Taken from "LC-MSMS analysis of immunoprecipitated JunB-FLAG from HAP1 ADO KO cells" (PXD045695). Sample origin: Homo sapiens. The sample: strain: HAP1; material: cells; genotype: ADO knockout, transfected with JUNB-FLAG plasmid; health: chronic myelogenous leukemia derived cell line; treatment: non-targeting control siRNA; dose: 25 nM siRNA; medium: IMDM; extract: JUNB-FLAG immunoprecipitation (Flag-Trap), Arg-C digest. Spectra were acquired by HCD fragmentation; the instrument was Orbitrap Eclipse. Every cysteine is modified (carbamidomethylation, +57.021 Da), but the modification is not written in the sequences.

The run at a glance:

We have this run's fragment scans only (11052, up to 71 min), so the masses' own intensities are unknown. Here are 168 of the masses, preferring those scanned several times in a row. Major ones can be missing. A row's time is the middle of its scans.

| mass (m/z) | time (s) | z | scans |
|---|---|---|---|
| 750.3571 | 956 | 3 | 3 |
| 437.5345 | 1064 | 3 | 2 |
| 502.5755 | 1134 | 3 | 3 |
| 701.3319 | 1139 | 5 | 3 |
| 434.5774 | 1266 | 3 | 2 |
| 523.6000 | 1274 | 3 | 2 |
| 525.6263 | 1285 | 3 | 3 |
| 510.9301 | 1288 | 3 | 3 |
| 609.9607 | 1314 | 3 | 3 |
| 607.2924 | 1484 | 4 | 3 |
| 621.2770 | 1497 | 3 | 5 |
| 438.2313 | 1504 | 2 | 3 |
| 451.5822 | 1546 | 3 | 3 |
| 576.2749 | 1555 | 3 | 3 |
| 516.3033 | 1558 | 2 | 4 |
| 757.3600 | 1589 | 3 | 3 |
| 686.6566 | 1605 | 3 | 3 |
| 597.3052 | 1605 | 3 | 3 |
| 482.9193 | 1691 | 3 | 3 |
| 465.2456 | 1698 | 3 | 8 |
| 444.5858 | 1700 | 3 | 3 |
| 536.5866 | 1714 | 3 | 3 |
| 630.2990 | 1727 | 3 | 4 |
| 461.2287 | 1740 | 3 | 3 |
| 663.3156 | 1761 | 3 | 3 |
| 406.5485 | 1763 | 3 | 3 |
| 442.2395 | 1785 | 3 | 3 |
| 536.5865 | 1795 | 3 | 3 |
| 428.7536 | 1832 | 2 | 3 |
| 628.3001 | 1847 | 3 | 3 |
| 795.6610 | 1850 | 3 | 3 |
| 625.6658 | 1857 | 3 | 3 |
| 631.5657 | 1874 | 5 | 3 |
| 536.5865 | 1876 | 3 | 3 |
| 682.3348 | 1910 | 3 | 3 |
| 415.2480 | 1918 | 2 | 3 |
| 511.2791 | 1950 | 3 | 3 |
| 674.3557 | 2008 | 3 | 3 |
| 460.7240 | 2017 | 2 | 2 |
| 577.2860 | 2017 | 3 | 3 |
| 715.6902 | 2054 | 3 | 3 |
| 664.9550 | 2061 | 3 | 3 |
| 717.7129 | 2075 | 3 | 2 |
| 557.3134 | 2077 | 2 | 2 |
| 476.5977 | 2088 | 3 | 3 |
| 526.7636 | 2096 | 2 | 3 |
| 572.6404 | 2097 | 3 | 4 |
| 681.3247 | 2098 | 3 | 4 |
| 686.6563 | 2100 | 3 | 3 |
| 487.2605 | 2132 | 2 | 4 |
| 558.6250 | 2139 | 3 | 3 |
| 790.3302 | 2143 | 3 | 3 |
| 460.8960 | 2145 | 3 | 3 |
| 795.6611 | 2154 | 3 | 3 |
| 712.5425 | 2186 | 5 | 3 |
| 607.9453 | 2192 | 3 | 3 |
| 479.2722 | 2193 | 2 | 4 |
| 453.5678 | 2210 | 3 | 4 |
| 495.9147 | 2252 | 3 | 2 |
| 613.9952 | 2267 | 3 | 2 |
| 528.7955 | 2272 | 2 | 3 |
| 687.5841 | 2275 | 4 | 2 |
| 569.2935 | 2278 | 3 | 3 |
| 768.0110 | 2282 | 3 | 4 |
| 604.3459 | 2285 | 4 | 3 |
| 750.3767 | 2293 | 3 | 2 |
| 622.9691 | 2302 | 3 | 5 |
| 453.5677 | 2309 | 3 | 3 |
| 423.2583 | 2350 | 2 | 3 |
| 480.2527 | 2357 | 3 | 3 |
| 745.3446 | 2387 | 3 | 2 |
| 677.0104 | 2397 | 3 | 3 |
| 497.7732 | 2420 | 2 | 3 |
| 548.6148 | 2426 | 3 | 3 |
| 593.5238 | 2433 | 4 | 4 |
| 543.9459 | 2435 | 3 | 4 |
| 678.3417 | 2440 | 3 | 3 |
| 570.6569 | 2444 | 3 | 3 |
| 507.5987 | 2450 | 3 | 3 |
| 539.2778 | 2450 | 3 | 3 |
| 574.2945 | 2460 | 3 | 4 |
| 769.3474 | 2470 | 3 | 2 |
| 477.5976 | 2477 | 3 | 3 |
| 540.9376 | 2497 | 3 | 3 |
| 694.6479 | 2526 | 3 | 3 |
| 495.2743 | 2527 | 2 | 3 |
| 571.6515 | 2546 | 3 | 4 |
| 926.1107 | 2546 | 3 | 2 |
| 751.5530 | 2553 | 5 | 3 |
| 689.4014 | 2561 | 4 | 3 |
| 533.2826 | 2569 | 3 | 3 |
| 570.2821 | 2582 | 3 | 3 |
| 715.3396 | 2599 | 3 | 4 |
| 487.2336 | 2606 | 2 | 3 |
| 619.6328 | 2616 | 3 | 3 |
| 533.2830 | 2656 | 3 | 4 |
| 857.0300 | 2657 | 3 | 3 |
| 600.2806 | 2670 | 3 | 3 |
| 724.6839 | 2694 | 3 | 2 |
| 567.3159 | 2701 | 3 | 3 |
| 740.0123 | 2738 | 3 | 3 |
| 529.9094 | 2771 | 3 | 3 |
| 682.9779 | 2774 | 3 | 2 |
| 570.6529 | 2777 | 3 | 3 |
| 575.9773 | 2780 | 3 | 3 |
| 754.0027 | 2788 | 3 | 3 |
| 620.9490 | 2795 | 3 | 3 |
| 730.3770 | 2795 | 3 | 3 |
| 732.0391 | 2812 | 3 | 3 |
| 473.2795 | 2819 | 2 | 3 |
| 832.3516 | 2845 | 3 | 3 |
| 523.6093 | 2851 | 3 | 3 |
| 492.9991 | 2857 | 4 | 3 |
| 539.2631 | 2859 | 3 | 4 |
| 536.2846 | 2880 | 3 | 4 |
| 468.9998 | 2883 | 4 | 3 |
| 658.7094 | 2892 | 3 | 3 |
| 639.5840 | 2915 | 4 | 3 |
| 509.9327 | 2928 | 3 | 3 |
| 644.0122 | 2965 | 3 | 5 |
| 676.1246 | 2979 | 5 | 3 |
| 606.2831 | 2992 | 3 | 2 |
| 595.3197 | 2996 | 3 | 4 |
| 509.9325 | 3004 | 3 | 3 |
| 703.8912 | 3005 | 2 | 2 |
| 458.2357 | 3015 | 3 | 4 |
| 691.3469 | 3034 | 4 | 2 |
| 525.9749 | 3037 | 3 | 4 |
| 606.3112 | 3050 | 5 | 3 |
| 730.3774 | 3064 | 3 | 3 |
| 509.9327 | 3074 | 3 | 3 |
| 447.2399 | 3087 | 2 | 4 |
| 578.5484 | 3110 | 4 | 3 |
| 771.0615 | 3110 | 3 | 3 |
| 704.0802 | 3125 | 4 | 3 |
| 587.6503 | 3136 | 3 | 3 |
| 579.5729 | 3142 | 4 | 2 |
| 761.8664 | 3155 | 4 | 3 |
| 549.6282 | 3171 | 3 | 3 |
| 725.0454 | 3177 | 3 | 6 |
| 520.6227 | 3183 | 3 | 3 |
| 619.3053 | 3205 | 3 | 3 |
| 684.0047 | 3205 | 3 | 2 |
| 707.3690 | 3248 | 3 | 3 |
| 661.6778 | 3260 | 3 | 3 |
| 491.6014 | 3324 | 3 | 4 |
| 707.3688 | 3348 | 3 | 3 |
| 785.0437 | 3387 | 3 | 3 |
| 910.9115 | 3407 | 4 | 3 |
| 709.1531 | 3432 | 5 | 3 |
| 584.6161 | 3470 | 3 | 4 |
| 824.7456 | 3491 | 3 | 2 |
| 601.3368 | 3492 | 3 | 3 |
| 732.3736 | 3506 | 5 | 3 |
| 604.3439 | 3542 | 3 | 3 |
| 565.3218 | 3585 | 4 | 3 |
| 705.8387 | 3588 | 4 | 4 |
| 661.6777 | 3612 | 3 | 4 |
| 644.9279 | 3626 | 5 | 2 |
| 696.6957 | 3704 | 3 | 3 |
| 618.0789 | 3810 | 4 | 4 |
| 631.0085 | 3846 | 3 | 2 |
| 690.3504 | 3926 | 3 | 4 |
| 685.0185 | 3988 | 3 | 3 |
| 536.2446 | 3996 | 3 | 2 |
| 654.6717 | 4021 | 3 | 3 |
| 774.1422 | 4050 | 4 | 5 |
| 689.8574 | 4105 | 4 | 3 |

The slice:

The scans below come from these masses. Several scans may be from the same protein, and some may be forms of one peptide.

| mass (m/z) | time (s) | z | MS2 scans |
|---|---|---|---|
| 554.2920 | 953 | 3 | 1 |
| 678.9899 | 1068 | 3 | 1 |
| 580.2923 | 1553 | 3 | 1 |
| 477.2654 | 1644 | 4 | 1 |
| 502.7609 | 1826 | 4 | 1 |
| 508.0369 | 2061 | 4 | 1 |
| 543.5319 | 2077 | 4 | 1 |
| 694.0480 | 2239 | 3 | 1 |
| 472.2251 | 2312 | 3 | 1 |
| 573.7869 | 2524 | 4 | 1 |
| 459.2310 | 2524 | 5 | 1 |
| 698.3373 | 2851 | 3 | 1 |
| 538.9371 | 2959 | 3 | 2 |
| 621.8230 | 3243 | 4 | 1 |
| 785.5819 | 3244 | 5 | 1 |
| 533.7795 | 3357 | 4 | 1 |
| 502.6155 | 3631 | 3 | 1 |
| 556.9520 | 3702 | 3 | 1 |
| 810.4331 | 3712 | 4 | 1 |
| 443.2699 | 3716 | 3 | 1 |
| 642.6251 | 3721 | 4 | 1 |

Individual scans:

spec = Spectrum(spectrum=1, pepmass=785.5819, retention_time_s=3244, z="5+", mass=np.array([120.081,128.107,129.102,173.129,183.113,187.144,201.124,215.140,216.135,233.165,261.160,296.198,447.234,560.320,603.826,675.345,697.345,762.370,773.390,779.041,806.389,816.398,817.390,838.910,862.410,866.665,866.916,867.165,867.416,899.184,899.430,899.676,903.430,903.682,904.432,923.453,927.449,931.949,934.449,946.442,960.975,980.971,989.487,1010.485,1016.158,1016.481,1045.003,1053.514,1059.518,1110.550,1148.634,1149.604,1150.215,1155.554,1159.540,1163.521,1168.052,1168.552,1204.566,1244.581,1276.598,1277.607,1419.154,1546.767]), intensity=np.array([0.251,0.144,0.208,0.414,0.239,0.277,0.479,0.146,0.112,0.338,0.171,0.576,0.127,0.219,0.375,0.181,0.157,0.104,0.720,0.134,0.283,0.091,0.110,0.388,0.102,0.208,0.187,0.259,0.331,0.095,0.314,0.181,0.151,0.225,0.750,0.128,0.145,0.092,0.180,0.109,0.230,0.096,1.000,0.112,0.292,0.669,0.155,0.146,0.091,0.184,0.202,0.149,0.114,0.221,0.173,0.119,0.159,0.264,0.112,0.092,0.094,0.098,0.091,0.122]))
Peak annotations:
989.487	y(17)²⁺
904.432	y(15)²⁺
773.390	y(13)²⁺
296.198	b(3)-H2O
201.124	b(2)
173.129	a(2)
838.910	y(14)²⁺
233.165	int LF-CO
1016.158	y(27)³⁺
806.389	y(7)
187.144	int TL-CO
1168.552	y(20)²⁺+i
120.081	Imm-F
183.113	b(2)-H2O
960.975	y(16)²⁺
560.320	y(5)
1110.550	y(19)²⁺
675.345	y(6)
934.449	y(8)
1159.540	y(20)-NH3²⁺
261.160	int LF
1168.052	y(20)²⁺
1045.003	y(18)-NH3²⁺
215.140	int TL
1053.514	y(18)²⁺
779.041	y(20)³⁺
447.234	y(4)
216.135	int SK
980.971	y(17)-NH3²⁺
Candidate: VTLFSDSKPLGSEDIDNQGLMMPKEEKQMDLNTGR
Match confidence: fairly confident, 90%
From: Ribosome biogenesis protein BMS1 homolog (BMS1, Q14692)

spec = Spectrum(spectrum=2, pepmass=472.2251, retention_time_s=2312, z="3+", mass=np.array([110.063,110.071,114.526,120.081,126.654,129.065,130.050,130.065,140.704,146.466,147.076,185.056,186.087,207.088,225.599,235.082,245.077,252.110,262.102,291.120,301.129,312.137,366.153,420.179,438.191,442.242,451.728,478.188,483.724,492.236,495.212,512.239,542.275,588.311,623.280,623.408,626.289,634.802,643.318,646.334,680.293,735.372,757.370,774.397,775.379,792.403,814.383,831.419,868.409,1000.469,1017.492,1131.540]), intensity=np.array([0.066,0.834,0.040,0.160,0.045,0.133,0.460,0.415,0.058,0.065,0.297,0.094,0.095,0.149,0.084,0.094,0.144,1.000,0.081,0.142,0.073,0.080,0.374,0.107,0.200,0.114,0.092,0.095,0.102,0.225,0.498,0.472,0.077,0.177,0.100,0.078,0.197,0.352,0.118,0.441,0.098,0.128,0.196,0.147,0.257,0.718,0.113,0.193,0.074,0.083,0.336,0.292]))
Peak annotations:
252.110	b(2)
110.071	Imm-H
792.403	y(7)
495.212	b(4)
130.050	y(1)-NH3
634.802	b(11)²⁺
147.076	y(1)
775.379	y(7)-NH3
492.236	b(8)²⁺
438.191	b(3)
626.289	b(11)-NH3²⁺
588.311	y(5)
120.081	Imm-F
774.397	y(7)-H2O
245.077	y(2)-NH3
129.065	y(1)-H2O
735.372	y(6)
442.242	int RLGD
420.179	b(3)-H2O
483.724	b(8)-NH3²⁺
680.293	b(6)
186.087	int GQ
478.188	b(4)-NH3
235.082	b(2)-NH3
451.728	y(8)-H2O²⁺
262.102	y(2)
312.137	b(5)²⁺
301.129	int NW
Candidate: HNWGQGFRLGDQ
Match confidence: confident, 99%
From: Derlin-1 (DERL1, Q9BUN8)

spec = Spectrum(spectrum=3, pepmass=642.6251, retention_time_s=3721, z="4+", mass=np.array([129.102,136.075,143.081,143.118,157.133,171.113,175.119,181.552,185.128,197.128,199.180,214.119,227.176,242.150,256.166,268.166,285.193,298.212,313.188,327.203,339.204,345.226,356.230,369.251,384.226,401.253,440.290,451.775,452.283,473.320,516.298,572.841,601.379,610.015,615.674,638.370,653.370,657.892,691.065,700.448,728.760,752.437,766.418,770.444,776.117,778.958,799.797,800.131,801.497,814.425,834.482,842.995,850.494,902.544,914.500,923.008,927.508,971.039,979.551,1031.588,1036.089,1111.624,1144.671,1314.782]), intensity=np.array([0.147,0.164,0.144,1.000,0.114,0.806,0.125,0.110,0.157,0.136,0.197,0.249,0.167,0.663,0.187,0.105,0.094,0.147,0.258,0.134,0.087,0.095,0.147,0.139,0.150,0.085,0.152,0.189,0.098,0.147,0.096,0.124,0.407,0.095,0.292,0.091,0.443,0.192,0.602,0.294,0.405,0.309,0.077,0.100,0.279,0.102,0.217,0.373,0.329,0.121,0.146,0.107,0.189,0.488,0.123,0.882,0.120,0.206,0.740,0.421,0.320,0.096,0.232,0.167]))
Peak annotations:
143.118	a(2)
923.008	y(16)²⁺
171.113	b(2)
979.551	y(17)²⁺
242.150	b(3)
691.065	y(18)³⁺
902.544	y(8)
653.370	y(17)³⁺
1031.588	y(9)
601.379	y(5)
728.760	y(19)³⁺
800.131	y(22)³⁺+i
801.497	y(7)
1036.089	y(18)²⁺
752.437	y(20)³⁺
700.448	y(6)
615.674	y(16)³⁺
776.117	y(21)³⁺
313.188	b(4)
214.119	int AAA
1144.671	y(10)
799.797	y(22)³⁺
971.039	y(17)-NH3²⁺
199.180	int LL-CO
657.892	y(12)²⁺
451.775	y(8)²⁺
256.166	int LAA
227.176	int LL
1314.782	y(12)
185.128	int LA
384.226	b(5)
298.212	int ALL
473.320	y(4)
356.230	a(5)
834.482	y(15)-NH3²⁺
143.081	int AA
369.251	int AALL
327.203	int LAAA
175.119	y(1)
572.841	y(10)²⁺
914.500	y(16)-NH3²⁺
157.133	int LA-CO
842.995	y(15)²⁺
778.958	y(14)²⁺
770.444	y(14)-NH3²⁺
516.298	y(9)²⁺
345.226	y(3)
285.193	a(4)
638.370	prec-NH3⁴⁺
401.253	y(7)²⁺
Candidate: GLAAALLLCQNKGLLETTVQKVAR
Match confidence: confident, 99%
From: U4/U6.U5 tri-snRNP-associated protein 1 (SART1, O43290)

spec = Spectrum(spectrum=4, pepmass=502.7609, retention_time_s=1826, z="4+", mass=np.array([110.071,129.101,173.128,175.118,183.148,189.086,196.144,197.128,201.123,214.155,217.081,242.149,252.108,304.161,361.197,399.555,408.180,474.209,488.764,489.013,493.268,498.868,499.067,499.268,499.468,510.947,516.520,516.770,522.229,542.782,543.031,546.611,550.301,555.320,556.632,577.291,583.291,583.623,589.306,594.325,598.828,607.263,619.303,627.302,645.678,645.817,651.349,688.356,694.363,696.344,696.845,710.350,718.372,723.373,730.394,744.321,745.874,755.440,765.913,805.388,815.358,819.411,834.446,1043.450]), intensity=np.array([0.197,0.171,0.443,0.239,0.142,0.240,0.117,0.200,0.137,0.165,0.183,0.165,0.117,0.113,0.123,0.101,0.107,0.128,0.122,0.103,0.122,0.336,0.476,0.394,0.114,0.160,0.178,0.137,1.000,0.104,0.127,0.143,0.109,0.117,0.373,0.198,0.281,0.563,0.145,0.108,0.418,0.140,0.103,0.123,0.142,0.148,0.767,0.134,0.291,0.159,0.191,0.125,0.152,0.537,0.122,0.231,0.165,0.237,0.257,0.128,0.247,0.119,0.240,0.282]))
Peak annotations:
522.229	y(9)²⁺
173.128	a(2)
1043.450	y(9)
815.358	y(7)
175.118	y(1)
755.440	b(7)
744.321	y(6)
110.071	Imm-H
607.263	y(5)
201.123	b(2)
627.302	y(11)²⁺
408.180	y(7)²⁺
Candidate: SLNKLAQPLPMAHCANSR
Match confidence: fairly confident, 90%
From: E3 ubiquitin-protein transferase MAEA (MAEA, Q7L5Y9)

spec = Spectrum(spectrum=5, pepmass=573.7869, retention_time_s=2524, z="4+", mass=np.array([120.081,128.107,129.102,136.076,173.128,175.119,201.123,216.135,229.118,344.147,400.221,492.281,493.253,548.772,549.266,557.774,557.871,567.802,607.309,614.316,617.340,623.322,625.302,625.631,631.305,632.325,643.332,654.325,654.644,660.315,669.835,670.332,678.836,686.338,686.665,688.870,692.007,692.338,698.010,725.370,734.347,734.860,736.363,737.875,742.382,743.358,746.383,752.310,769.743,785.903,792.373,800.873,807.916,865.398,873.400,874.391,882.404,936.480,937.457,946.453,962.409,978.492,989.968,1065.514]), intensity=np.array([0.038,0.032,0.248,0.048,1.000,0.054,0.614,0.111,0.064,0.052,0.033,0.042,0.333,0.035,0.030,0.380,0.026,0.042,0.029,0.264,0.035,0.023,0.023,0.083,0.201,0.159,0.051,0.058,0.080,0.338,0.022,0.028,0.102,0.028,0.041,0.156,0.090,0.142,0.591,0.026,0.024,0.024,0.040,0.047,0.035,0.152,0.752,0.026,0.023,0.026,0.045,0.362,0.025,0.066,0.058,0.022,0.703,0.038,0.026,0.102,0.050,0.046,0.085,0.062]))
Peak annotations:
173.128	a(2)
882.404	y(14)²⁺
201.123	b(2)
698.010	y(17)³⁺
557.774	y(9)²⁺
800.873	y(13)²⁺
660.315	y(16)³⁺
493.253	y(8)²⁺
614.316	y(10)²⁺
631.305	y(15)³⁺
743.358	y(12)²⁺
216.135	int SK
678.836	y(11)²⁺
946.453	y(15)²⁺
989.968	y(16)²⁺
1065.514	b(9)
873.400	y(14)-H2O²⁺
654.325	b(11)²⁺
175.119	y(1)
643.332	y(5)
136.076	Imm-Y
492.281	int LSKY
120.081	Imm-F
548.772	y(9)-H2O²⁺
400.221	y(6)²⁺
549.266	y(9)-NH3²⁺
670.332	y(11)-H2O²⁺+i
669.835	y(11)-H2O²⁺
Candidate: SILSKYDEELEGERPHSFR
Match confidence: confident, 99%
From: U4/U6.U5 tri-snRNP-associated protein 1 (SART1, O43290)

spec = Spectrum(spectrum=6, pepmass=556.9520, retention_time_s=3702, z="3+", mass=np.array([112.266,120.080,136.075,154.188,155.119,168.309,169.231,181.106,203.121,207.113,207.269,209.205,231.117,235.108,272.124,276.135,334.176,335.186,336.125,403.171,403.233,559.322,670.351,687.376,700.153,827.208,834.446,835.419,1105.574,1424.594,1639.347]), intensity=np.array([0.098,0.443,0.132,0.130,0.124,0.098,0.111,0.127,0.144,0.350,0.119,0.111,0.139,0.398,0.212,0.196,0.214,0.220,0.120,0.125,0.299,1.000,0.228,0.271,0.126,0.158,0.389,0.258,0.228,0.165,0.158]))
Peak annotations:
559.322	y(5)
120.080	Imm-F
235.108	b(2)
834.446	y(7)
207.113	a(2)
403.233	y(3)
687.376	y(6)
1105.574	y(10)
670.351	y(6)-NH3
335.186	y(6)-H2O²⁺
334.176	b(3)
272.124	int VDG
276.135	int FQ
203.121	int VM-CO
231.117	int VM
136.075	Imm-Y
Candidate: AYVMVDGVFQGVVER
Match confidence: confident, 99%
From: Beta-galactosidase-1-like protein (GLB1L, Q6UWU2)

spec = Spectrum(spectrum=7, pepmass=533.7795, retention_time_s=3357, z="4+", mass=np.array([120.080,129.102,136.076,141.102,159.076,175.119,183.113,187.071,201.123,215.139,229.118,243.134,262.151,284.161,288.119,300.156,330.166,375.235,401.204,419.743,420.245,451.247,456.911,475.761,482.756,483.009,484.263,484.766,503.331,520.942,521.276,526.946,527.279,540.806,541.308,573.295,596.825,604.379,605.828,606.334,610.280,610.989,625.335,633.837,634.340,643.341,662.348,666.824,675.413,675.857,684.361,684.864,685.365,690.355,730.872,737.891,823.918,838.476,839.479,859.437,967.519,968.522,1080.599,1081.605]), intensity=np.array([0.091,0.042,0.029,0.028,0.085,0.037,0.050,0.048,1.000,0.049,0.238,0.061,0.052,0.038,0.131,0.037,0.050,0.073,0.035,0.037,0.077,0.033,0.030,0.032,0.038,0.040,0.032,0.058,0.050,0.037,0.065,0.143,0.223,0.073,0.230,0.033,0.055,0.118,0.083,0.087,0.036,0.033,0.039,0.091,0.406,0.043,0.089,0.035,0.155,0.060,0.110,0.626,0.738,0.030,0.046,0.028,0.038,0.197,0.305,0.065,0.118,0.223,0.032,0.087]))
Peak annotations:
120.080	Imm-F
662.348	y(17)³⁺
859.437	y(14)²⁺
730.872	y(11)²⁺
643.341	y(16)³⁺
483.009	y(16)⁴⁺+i
823.918	y(13)²⁺
482.756	y(16)⁴⁺
175.119	y(1)
610.280	y(9)²⁺
666.824	y(10)²⁺
610.989	y(15)³⁺
Candidate: FGPLASVKIMWPRTDEER
Match confidence: fairly confident, 90%
From: U2 snRNP-associated SURP motif-containing protein (U2SURP, O15042)
Another precursor seems to contribute: DLTGELEYATKISR (3+, m/z 532.61): b(2) 229.118, y(2) 262.151, b(3) 330.166, y(3) 375.235, y(4) 503.331, y(5) 604.379, y(6) 675.413, y(7) 838.476, y(8) 967.519, y(9) 1080.599

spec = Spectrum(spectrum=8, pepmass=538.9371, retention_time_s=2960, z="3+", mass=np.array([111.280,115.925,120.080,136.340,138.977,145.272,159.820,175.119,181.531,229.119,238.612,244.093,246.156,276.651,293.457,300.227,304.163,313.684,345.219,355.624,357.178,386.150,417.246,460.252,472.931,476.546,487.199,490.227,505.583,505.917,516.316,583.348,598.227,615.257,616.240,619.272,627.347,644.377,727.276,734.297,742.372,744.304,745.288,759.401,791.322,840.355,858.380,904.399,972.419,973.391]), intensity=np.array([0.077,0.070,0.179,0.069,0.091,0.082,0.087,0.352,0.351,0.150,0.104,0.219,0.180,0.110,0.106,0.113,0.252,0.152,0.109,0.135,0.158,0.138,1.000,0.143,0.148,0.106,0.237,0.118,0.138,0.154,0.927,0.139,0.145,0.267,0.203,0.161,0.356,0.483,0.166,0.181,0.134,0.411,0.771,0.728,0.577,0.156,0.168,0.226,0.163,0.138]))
Peak annotations:
791.322	y(7)
175.119	y(1)
904.399	y(8)
734.297	y(6)
246.156	y(2)
619.272	y(5)
583.348	b(5)
490.227	y(4)
Candidate: LLQDLQLGDEEDAR
Match confidence: confident, 99%
From: Ribosome biogenesis protein BMS1 homolog (BMS1, Q14692)
Another precursor seems to contribute: TPCQQELDQVLER (3+, m/z 539.26): y(2) 304.163, y(3) 417.246, b(4) 487.199, y(4) 516.316, b(5) 615.257, y(5) 644.377, b(6) 744.304, y(6) 759.401

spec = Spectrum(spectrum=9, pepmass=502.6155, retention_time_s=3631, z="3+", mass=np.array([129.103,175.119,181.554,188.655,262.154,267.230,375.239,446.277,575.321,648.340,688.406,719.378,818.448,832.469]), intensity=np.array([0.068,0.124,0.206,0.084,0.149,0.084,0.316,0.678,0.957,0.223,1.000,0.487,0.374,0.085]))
Peak annotations:
688.406	y(6)
575.321	y(5)
446.277	y(4)
719.378	b(7)
818.448	b(8)
375.239	y(3)
648.340	b(6)
262.154	y(2)
175.119	y(1)
Candidate: VAKSFDAVLEALSR
Match confidence: confident, 99%
From: Coiled-coil and C2 domain-containing protein 1A (CC2D1A, Q6P1N0)

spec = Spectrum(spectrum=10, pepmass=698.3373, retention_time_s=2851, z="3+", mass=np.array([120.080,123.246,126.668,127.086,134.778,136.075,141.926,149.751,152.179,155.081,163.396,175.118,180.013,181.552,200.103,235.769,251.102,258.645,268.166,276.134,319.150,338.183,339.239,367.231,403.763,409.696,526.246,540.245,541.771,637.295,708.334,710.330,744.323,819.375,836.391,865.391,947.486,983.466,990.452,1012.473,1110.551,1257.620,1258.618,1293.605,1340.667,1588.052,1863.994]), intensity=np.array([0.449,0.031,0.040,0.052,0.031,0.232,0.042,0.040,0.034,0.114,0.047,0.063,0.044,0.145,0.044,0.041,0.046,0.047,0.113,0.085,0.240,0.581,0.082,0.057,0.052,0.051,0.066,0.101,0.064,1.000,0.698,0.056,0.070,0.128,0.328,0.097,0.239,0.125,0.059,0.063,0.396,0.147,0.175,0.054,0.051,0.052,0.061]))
Peak annotations:
637.295	y(5)
708.334	y(6)
338.183	y(2)
120.080	Imm-F
1110.551	b(10)
836.391	y(7)
319.150	y(5)²⁺
947.486	b(9)
136.075	Imm-Y
1258.618	b(11)+i
1257.620	b(11)
819.375	y(7)-NH3
983.466	y(8)
155.081	b(2)
268.166	b(3)
540.245	y(4)
276.134	int FQ
339.239	a(4)
175.118	y(1)
367.231	b(4)
127.086	a(2)
409.696	y(7)-H2O²⁺
251.102	int YS
200.103	int QA
Candidate: GPLVKYSSDYFQAPSDYR
Match confidence: confident, 99%
From: Galectin-3-binding protein (LGALS3BP, Q08380)

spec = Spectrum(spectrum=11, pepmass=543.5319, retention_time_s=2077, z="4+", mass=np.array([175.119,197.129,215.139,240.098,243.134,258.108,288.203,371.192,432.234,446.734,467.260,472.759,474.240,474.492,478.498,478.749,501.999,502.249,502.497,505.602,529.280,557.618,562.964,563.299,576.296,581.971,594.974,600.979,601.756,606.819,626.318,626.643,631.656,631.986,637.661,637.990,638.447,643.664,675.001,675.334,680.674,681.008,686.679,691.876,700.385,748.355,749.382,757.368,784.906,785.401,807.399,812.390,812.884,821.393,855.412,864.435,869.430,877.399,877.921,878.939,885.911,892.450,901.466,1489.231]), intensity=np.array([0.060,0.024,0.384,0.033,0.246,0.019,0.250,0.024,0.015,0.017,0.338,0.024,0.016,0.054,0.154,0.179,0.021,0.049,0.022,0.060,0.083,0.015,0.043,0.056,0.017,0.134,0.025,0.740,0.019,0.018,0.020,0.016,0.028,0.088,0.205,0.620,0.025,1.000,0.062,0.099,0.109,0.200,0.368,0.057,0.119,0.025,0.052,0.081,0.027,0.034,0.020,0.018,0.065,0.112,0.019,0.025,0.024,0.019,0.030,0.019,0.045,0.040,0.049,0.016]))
Peak annotations:
643.664	y(17)³⁺
600.979	y(16)³⁺
215.139	a(2)
686.679	y(18)³⁺
467.260	y(11)³⁺
288.203	y(2)
243.134	b(2)
581.971	y(15)³⁺
700.385	y(11)²⁺
529.280	y(13)³⁺
505.602	y(12)³⁺
175.119	y(1)
691.876	y(11)-NH3²⁺
563.299	y(14)³⁺+i
749.382	y(12)-NH3²⁺
562.964	y(14)³⁺
892.450	y(16)-NH3²⁺
785.401	y(13)-NH3²⁺+i
240.098	int EQ-H2O
784.906	y(13)-NH3²⁺
748.355	b(14)-NH3²⁺
371.192	b(3)
869.430	b(16)-NH3²⁺
472.759	y(7)²⁺
258.108	int EQ
606.819	y(9)-NH3²⁺
Candidate: LEQGGTADGLRERELEEIR
Match confidence: fairly confident, 95%
From: U4/U6.U5 tri-snRNP-associated protein 1 (SART1, O43290)

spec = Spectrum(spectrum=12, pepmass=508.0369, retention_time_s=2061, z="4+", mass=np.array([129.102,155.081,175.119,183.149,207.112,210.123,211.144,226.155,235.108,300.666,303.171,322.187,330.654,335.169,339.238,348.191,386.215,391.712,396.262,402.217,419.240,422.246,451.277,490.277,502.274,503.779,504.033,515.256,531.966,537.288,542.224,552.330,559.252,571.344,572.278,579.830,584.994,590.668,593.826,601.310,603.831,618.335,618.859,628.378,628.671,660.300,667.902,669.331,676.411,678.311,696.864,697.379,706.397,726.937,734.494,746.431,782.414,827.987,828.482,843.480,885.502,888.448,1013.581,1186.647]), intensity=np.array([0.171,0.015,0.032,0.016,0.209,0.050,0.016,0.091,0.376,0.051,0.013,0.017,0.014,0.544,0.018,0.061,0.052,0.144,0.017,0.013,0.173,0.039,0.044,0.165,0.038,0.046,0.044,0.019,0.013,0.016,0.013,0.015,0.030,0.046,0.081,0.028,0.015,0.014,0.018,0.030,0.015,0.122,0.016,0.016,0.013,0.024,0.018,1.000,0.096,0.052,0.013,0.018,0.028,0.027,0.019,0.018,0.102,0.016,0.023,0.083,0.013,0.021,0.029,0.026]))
Peak annotations:
419.240	y(3)
490.277	y(4)
618.335	y(5)
676.411	y(12)²⁺
843.480	y(7)
678.311	b(6)
210.123	y(3)²⁺
571.344	y(10)²⁺
503.779	prec-NH3⁴⁺
451.277	y(12)³⁺
504.033	prec-NH3⁴⁺+i
422.246	y(7)²⁺
175.119	y(1)
559.252	b(5)-H2O
601.310	y(5)-NH3
1013.581	y(9)
706.397	b(13)²⁺
726.937	y(13)²⁺
1186.647	b(11)
660.300	b(6)-H2O
828.482	y(15)²⁺+i
888.448	b(8)
339.238	int PLK
746.431	y(6)
667.902	y(12)-NH3²⁺
593.826	b(11)²⁺
396.262	int PLKG
322.187	y(2)
827.987	y(15)²⁺
537.288	b(10)²⁺
552.330	y(15)³⁺
330.654	b(6)-H2O²⁺
590.668	y(16)³⁺
402.217	y(3)-NH3
885.502	y(16)²⁺
Candidate: KMDTTTPLKGIPKQAPFR
Match confidence: confident, 99%
From: Negative elongation factor A (NELFA, Q9H3P2)
Another precursor seems to contribute: SFLPGEGPGR (2+, m/z 508.76): b(2) 235.108, b(3) 348.191, y(4) 386.215, y(5) 515.256, y(6) 572.278, y(7) 669.331, y(8) 782.414

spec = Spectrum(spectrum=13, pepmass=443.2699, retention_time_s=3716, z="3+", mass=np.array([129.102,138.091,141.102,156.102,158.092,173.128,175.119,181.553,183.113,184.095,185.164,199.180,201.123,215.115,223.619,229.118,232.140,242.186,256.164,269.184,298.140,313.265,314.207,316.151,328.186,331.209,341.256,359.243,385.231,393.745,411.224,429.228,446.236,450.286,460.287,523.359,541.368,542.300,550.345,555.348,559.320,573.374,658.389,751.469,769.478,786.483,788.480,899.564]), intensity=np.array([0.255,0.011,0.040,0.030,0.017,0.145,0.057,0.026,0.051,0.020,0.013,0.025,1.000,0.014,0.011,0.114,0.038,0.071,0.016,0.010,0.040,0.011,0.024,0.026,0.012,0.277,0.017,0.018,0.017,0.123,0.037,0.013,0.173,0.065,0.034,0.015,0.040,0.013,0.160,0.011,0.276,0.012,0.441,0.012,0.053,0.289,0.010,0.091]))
Peak annotations:
201.123	a(2)
658.389	y(6)
786.483	y(7)
331.209	y(3)
559.320	y(5)
446.236	y(4)
550.345	y(10)²⁺
393.745	y(7)²⁺
229.118	b(2)
899.564	y(8)
242.186	int IK
450.286	y(8)²⁺
175.119	y(1)
769.478	b(7)
298.140	b(3)-H2O
232.140	y(2)
411.224	b(4)-H2O
316.151	b(3)
314.207	int LSL
158.092	y(1)-NH3
385.231	y(7)-NH3²⁺
341.256	int IKV
215.115	y(2)-NH3
328.186	int VID
751.469	b(7)-H2O
223.619	y(4)²⁺
Candidate: DLSLIKVIDVGR
Match confidence: confident, 99%
From: 6-phosphofructo-2-kinase/fructose-2,6-bisphosphatase 3 (PFKFB3, Q16875)

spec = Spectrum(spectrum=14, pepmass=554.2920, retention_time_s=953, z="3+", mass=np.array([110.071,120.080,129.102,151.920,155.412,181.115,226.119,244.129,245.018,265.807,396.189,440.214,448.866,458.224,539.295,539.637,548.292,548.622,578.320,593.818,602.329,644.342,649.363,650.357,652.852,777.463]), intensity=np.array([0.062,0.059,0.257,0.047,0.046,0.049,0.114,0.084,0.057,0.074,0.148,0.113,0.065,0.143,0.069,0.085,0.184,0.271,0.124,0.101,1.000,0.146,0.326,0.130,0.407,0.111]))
Peak annotations:
602.329	y(12)²⁺
652.852	y(13)²⁺
649.363	y(6)
548.622	prec-NH3³⁺
548.292	prec-H2O³⁺
644.342	y(13)-NH3²⁺
458.224	b(4)
578.320	y(5)
440.214	b(4)-H2O
777.463	y(7)
593.818	y(12)-NH3²⁺
244.129	int DK
Candidate: [+42.0106]-ADKTPGGSQKASSKTR
Match confidence: leaning, 80%
Other contenders: ADK[+42.0106]TPGGSQKASSKTR (doubtful, 5%)
From: U2 snRNP-associated SURP motif-containing protein (U2SURP, O15042)

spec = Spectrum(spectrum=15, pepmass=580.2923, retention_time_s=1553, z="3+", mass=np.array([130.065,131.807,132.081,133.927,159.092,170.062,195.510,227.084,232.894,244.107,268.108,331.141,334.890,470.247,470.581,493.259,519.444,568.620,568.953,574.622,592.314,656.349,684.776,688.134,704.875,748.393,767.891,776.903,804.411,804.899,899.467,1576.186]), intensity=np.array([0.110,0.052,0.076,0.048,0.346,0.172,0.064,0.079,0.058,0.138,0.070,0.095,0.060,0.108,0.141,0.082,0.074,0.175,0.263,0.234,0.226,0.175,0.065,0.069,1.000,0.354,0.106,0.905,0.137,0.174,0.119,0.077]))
Peak annotations:
704.875	y(12)²⁺
776.903	y(14)²⁺
748.393	y(13)²⁺
159.092	Imm-W
574.622	prec-NH3³⁺
592.314	y(10)²⁺
656.349	y(11)²⁺
244.107	b(2)
899.467	y(8)
767.891	y(14)-H2O²⁺
331.141	b(3)
Candidate: WGSPQQRPPISENSR
Match confidence: fairly confident, 90%
From: GRB2-associated-binding protein 2 (GAB2, Q9UQC2)

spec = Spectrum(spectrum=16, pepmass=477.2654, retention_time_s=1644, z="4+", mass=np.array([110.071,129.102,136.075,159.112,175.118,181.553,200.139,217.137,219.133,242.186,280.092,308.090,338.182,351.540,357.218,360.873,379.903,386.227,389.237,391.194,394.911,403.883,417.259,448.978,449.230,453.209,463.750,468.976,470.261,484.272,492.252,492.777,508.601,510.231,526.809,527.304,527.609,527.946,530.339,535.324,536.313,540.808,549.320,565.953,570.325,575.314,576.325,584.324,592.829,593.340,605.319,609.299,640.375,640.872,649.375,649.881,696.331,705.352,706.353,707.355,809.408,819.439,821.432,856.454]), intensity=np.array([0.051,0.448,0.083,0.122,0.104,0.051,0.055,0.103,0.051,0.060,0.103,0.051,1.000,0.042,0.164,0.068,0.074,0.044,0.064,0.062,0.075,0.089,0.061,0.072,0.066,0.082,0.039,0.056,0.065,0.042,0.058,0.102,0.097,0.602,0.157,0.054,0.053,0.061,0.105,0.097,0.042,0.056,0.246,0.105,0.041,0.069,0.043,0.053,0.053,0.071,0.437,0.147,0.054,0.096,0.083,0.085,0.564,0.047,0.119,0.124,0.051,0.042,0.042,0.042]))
Peak annotations:
338.182	y(2)
510.231	y(4)
696.331	y(6)
549.320	b(9)²⁺
609.299	y(5)
175.118	y(1)
492.777	b(8)²⁺
649.881	b(11)²⁺+i
136.075	Imm-Y
649.375	b(11)²⁺
453.209	y(3)
242.186	b(2)
540.808	b(9)-NH3²⁺
640.375	b(11)-H2O²⁺
809.408	y(7)
Candidate: IKKDEKQNLLSVGDYR
Match confidence: confident, 99%
From: SWI/SNF-related matrix-associated actin-dependent regulator of chromatin subfamily A member 5 (SMARCA5, O60264)

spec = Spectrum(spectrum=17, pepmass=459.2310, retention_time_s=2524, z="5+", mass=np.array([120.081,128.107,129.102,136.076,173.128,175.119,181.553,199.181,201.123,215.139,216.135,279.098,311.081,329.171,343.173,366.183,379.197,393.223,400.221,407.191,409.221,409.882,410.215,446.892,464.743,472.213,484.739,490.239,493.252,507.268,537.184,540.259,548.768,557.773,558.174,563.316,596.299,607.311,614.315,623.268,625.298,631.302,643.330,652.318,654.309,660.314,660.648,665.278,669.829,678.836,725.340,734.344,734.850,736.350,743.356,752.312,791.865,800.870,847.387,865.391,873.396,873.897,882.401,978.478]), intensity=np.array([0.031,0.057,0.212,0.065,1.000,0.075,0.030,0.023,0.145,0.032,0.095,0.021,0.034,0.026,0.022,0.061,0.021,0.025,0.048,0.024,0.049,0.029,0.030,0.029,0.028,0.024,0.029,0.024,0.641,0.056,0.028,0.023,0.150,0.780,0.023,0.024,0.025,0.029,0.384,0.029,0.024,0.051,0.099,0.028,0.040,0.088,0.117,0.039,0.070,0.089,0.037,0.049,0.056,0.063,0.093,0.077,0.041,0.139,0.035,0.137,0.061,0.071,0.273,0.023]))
Same neutral mass as scan 5, in a different charge state and at about the same time. Shared peaks include scan 5's y(9)²⁺, y(10)²⁺, y(11)²⁺, y(12)²⁺, y(13)²⁺, y(14)²⁺, y(15)³⁺ and y(16)³⁺.
Peak annotations:
173.128	a(2)
557.773	y(9)²⁺
493.252	y(8)²⁺
614.315	y(10)²⁺
882.401	y(14)²⁺
548.768	y(9)-H2O²⁺
201.123	b(2)
800.870	y(13)²⁺
660.648	y(16)³⁺+i
643.330	y(5)
216.135	int SK
743.356	y(12)²⁺
678.836	y(11)²⁺
660.314	y(16)³⁺
175.119	y(1)
873.897	y(14)-NH3²⁺
669.829	y(11)-H2O²⁺
136.076	Imm-Y
873.396	y(14)-H2O²⁺
734.850	y(12)-NH3²⁺
631.302	y(15)³⁺
409.221	y(3)
734.344	y(12)-H2O²⁺
400.221	y(6)²⁺
791.865	y(13)-H2O²⁺
120.081	Imm-F
410.215	y(10)³⁺+i
409.882	y(10)³⁺
484.739	y(8)-NH3²⁺
464.743	y(7)²⁺
537.184	int YDEE
329.171	y(8)³⁺
407.191	int KYD
472.213	int EGER
343.173	int GER
379.197	int SKY
279.098	int YD
Candidate: SILSKYDEELEGERPHSFR
Match confidence: confident, 99%
From: U4/U6.U5 tri-snRNP-associated protein 1 (SART1, O43290)

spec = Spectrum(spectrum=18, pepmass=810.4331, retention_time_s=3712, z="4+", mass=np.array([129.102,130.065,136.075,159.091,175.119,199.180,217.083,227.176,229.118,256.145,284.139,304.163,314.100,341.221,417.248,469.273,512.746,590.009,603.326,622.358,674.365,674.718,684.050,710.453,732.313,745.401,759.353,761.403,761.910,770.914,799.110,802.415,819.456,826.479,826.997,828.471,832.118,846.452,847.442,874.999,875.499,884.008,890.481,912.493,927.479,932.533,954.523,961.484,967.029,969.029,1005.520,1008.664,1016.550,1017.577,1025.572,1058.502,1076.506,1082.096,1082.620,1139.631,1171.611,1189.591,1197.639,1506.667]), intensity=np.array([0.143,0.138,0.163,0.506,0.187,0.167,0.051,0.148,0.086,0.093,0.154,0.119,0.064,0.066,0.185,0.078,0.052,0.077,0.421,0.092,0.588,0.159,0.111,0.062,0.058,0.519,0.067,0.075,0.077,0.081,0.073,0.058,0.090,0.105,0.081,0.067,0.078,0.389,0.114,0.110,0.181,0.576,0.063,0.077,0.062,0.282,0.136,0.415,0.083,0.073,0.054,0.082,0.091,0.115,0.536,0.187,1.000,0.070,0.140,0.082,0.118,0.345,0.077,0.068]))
Peak annotations:
1076.506	y(9)
674.365	y(5)
884.008	b(16)²⁺
1025.572	b(18)²⁺
745.401	y(6)
159.091	Imm-W
603.326	y(4)
961.484	y(8)
846.452	y(7)
1189.591	y(10)
932.533	b(17)²⁺
175.119	y(1)
1058.502	y(9)-H2O
417.248	y(3)
875.499	b(16)-NH3²⁺
199.180	a(2)
284.139	int PW
227.176	b(2)
304.163	y(2)
684.050	b(18)³⁺
874.999	b(16)-H2O²⁺
256.145	int PW-CO
229.118	int LD
1008.664	b(9)
1139.631	b(20)²⁺
469.273	b(4)
832.118	b(22)³⁺
341.221	b(3)
710.453	b(6)
217.083	int DT
Candidate: LLNQKLGKIKTLGEDDPWLDDTAAWIER
Match confidence: confident, 99%
From: U4/U6.U5 tri-snRNP-associated protein 1 (SART1, O43290)

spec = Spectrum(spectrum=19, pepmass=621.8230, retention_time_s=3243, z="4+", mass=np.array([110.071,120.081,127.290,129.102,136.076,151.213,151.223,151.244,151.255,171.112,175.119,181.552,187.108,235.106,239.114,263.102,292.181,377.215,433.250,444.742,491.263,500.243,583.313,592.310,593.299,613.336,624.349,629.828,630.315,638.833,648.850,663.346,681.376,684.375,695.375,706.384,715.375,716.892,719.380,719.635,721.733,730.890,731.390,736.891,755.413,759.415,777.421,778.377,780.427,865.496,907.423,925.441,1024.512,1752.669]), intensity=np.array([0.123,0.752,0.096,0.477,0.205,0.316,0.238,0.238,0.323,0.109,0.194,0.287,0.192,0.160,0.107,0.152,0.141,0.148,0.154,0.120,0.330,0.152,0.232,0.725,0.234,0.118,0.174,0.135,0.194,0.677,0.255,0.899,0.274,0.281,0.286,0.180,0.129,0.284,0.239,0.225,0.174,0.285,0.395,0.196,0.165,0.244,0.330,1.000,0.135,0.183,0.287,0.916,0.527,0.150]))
Peak annotations:
778.377	y(7)
925.441	y(8)
663.346	y(6)
120.081	Imm-F
592.310	y(5)
638.833	b(12)²⁺
1024.512	y(9)
731.390	b(14)²⁺+i
491.263	y(4)
777.421	b(7)
907.423	y(8)-H2O
695.375	b(13)²⁺
730.890	b(14)²⁺
759.415	b(7)-H2O
593.299	b(5)
136.076	Imm-Y
630.315	b(12)-NH3²⁺
175.119	y(1)
187.108	a(2)
706.384	b(6)
263.102	int FD
377.215	y(3)
629.828	b(12)-H2O²⁺
780.427	b(15)²⁺
444.742	b(8)-NH3²⁺
171.112	int AV
Candidate: DVKSYLAKEGGQIAVFDATNTTR
Match confidence: confident, 99%
From: 6-phosphofructo-2-kinase/fructose-2,6-bisphosphatase 3 (PFKFB3, Q16875)

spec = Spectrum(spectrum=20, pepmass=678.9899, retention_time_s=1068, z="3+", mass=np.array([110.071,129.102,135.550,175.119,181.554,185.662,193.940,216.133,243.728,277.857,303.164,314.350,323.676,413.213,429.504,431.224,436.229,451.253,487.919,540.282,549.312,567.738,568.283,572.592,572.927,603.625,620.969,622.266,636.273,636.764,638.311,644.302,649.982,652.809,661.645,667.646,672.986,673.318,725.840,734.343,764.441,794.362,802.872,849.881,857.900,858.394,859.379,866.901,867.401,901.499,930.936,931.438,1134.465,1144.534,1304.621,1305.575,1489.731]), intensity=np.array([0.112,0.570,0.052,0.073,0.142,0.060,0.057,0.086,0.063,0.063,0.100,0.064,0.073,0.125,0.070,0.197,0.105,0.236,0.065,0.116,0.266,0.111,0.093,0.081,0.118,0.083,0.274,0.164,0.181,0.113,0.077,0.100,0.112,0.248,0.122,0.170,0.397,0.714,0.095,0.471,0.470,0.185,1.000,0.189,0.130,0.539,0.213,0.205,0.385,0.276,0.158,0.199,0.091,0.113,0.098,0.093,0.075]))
Peak annotations:
802.872	y(12)²⁺
673.318	prec-NH3³⁺
858.394	y(13)-NH3²⁺
734.343	y(11)²⁺
764.441	y(6)
672.986	prec-H2O³⁺
867.401	y(13)²⁺+i
901.499	y(7)
620.969	y(14)³⁺
549.312	y(4)
652.809	y(10)²⁺
451.253	y(7)²⁺
866.901	y(13)²⁺
431.224	b(4)
794.362	y(12)-NH3²⁺
857.900	y(13)-H2O²⁺
413.213	b(4)-H2O
110.071	Imm-H
649.982	y(15)³⁺
567.738	b(9)²⁺
436.229	y(3)
303.164	b(3)
644.302	y(10)-NH3²⁺
1304.621	y(10)
568.283	b(5)
1134.465	b(9)
216.133	int SK
175.119	y(1)
Candidate: SSKQHYNCEHSKINFR
Match confidence: confident, 99%
From: Serpin H1 (SERPINH1, P50454)

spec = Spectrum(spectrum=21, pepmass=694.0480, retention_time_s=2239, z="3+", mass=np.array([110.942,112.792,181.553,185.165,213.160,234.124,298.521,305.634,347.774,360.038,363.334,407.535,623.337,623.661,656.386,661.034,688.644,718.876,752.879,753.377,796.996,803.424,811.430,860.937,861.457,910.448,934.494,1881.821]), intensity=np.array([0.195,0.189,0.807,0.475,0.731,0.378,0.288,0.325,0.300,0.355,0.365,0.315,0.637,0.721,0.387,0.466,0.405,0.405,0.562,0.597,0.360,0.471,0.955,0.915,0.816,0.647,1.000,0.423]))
Peak annotations:
934.494	y(18)²⁺
811.430	y(16)²⁺
213.160	b(2)
185.165	a(2)
718.876	y(14)²⁺
Candidate: VLFVGKGNGPHDNGIIVSTR
Match confidence: tentative, 60%
Other contenders: other (tentative, 40%)
From: Plexin-B2 (PLXNB2, O15031), if the peptide is right

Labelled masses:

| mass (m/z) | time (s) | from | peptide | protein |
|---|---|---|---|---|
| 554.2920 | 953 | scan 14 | [+42.0106]-ADKTPGGSQKASSKTR (site uncertain) | U2SURP |
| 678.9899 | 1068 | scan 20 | SSKQHYNCEHSKINFR | SERPINH1 |
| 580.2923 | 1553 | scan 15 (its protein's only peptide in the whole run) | WGSPQQRPPISENSR | GAB2 (rests on one peptide) |
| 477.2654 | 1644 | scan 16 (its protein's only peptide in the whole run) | IKKDEKQNLLSVGDYR | SMARCA5 (rests on one peptide) |
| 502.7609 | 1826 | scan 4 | SLNKLAQPLPMAHCANSR | MAEA |
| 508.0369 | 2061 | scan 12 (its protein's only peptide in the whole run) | KMDTTTPLKGIPKQAPFR | NELFA (rests on one peptide) |
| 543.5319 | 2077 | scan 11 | LEQGGTADGLRERELEEIR | SART1 |
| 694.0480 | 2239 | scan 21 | VLFVGKGNGPHDNGIIVSTR (uncertain) | PLXNB2, if the peptide is right |
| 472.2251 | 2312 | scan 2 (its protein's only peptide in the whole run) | HNWGQGFRLGDQ | DERL1 (rests on one peptide) |
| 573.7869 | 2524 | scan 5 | SILSKYDEELEGERPHSFR | SART1 |
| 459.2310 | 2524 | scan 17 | SILSKYDEELEGERPHSFR | SART1 |
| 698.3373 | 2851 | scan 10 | GPLVKYSSDYFQAPSDYR | LGALS3BP |
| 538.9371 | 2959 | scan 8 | LLQDLQLGDEEDAR | BMS1 |
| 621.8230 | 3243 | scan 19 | DVKSYLAKEGGQIAVFDATNTTR | PFKFB3 |
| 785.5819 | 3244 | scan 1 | VTLFSDSKPLGSEDIDNQGLMMPKEEKQMDLNTGR | BMS1 |
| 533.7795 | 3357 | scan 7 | FGPLASVKIMWPRTDEER | U2SURP |
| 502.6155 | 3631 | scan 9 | VAKSFDAVLEALSR | CC2D1A |
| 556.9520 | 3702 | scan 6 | AYVMVDGVFQGVVER | GLB1L |
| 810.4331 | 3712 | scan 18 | LLNQKLGKIKTLGEDDPWLDDTAAWIER | SART1 |
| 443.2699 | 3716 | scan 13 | DLSLIKVIDVGR | PFKFB3 |
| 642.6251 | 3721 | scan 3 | GLAAALLLCQNKGLLETTVQKVAR | SART1 |

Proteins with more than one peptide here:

- Scans 1 and 8: 2 peptides of Ribosome biogenesis protein BMS1 homolog (BMS1, Q14692). These scans cover residues 25-38 and 392-426 of its 1282 residues.
- Scans 3, 5, 11, 17 and 18: 4 peptides of U4/U6.U5 tri-snRNP-associated protein 1 (SART1, O43290). These scans cover residues 179-206, 332-369 and 637-660 of its 800 residues.
- Scans 7 and 14: 2 peptides of U2 snRNP-associated SURP motif-containing protein (U2SURP, O15042). These scans cover residues 2-17 and 297-314 of its 1029 residues.
- Scans 13 and 19: 2 peptides of 6-phosphofructo-2-kinase/fructose-2,6-bisphosphatase 3 (PFKFB3, Q16875). These scans cover residues 109-131 and 209-220 of its 520 residues.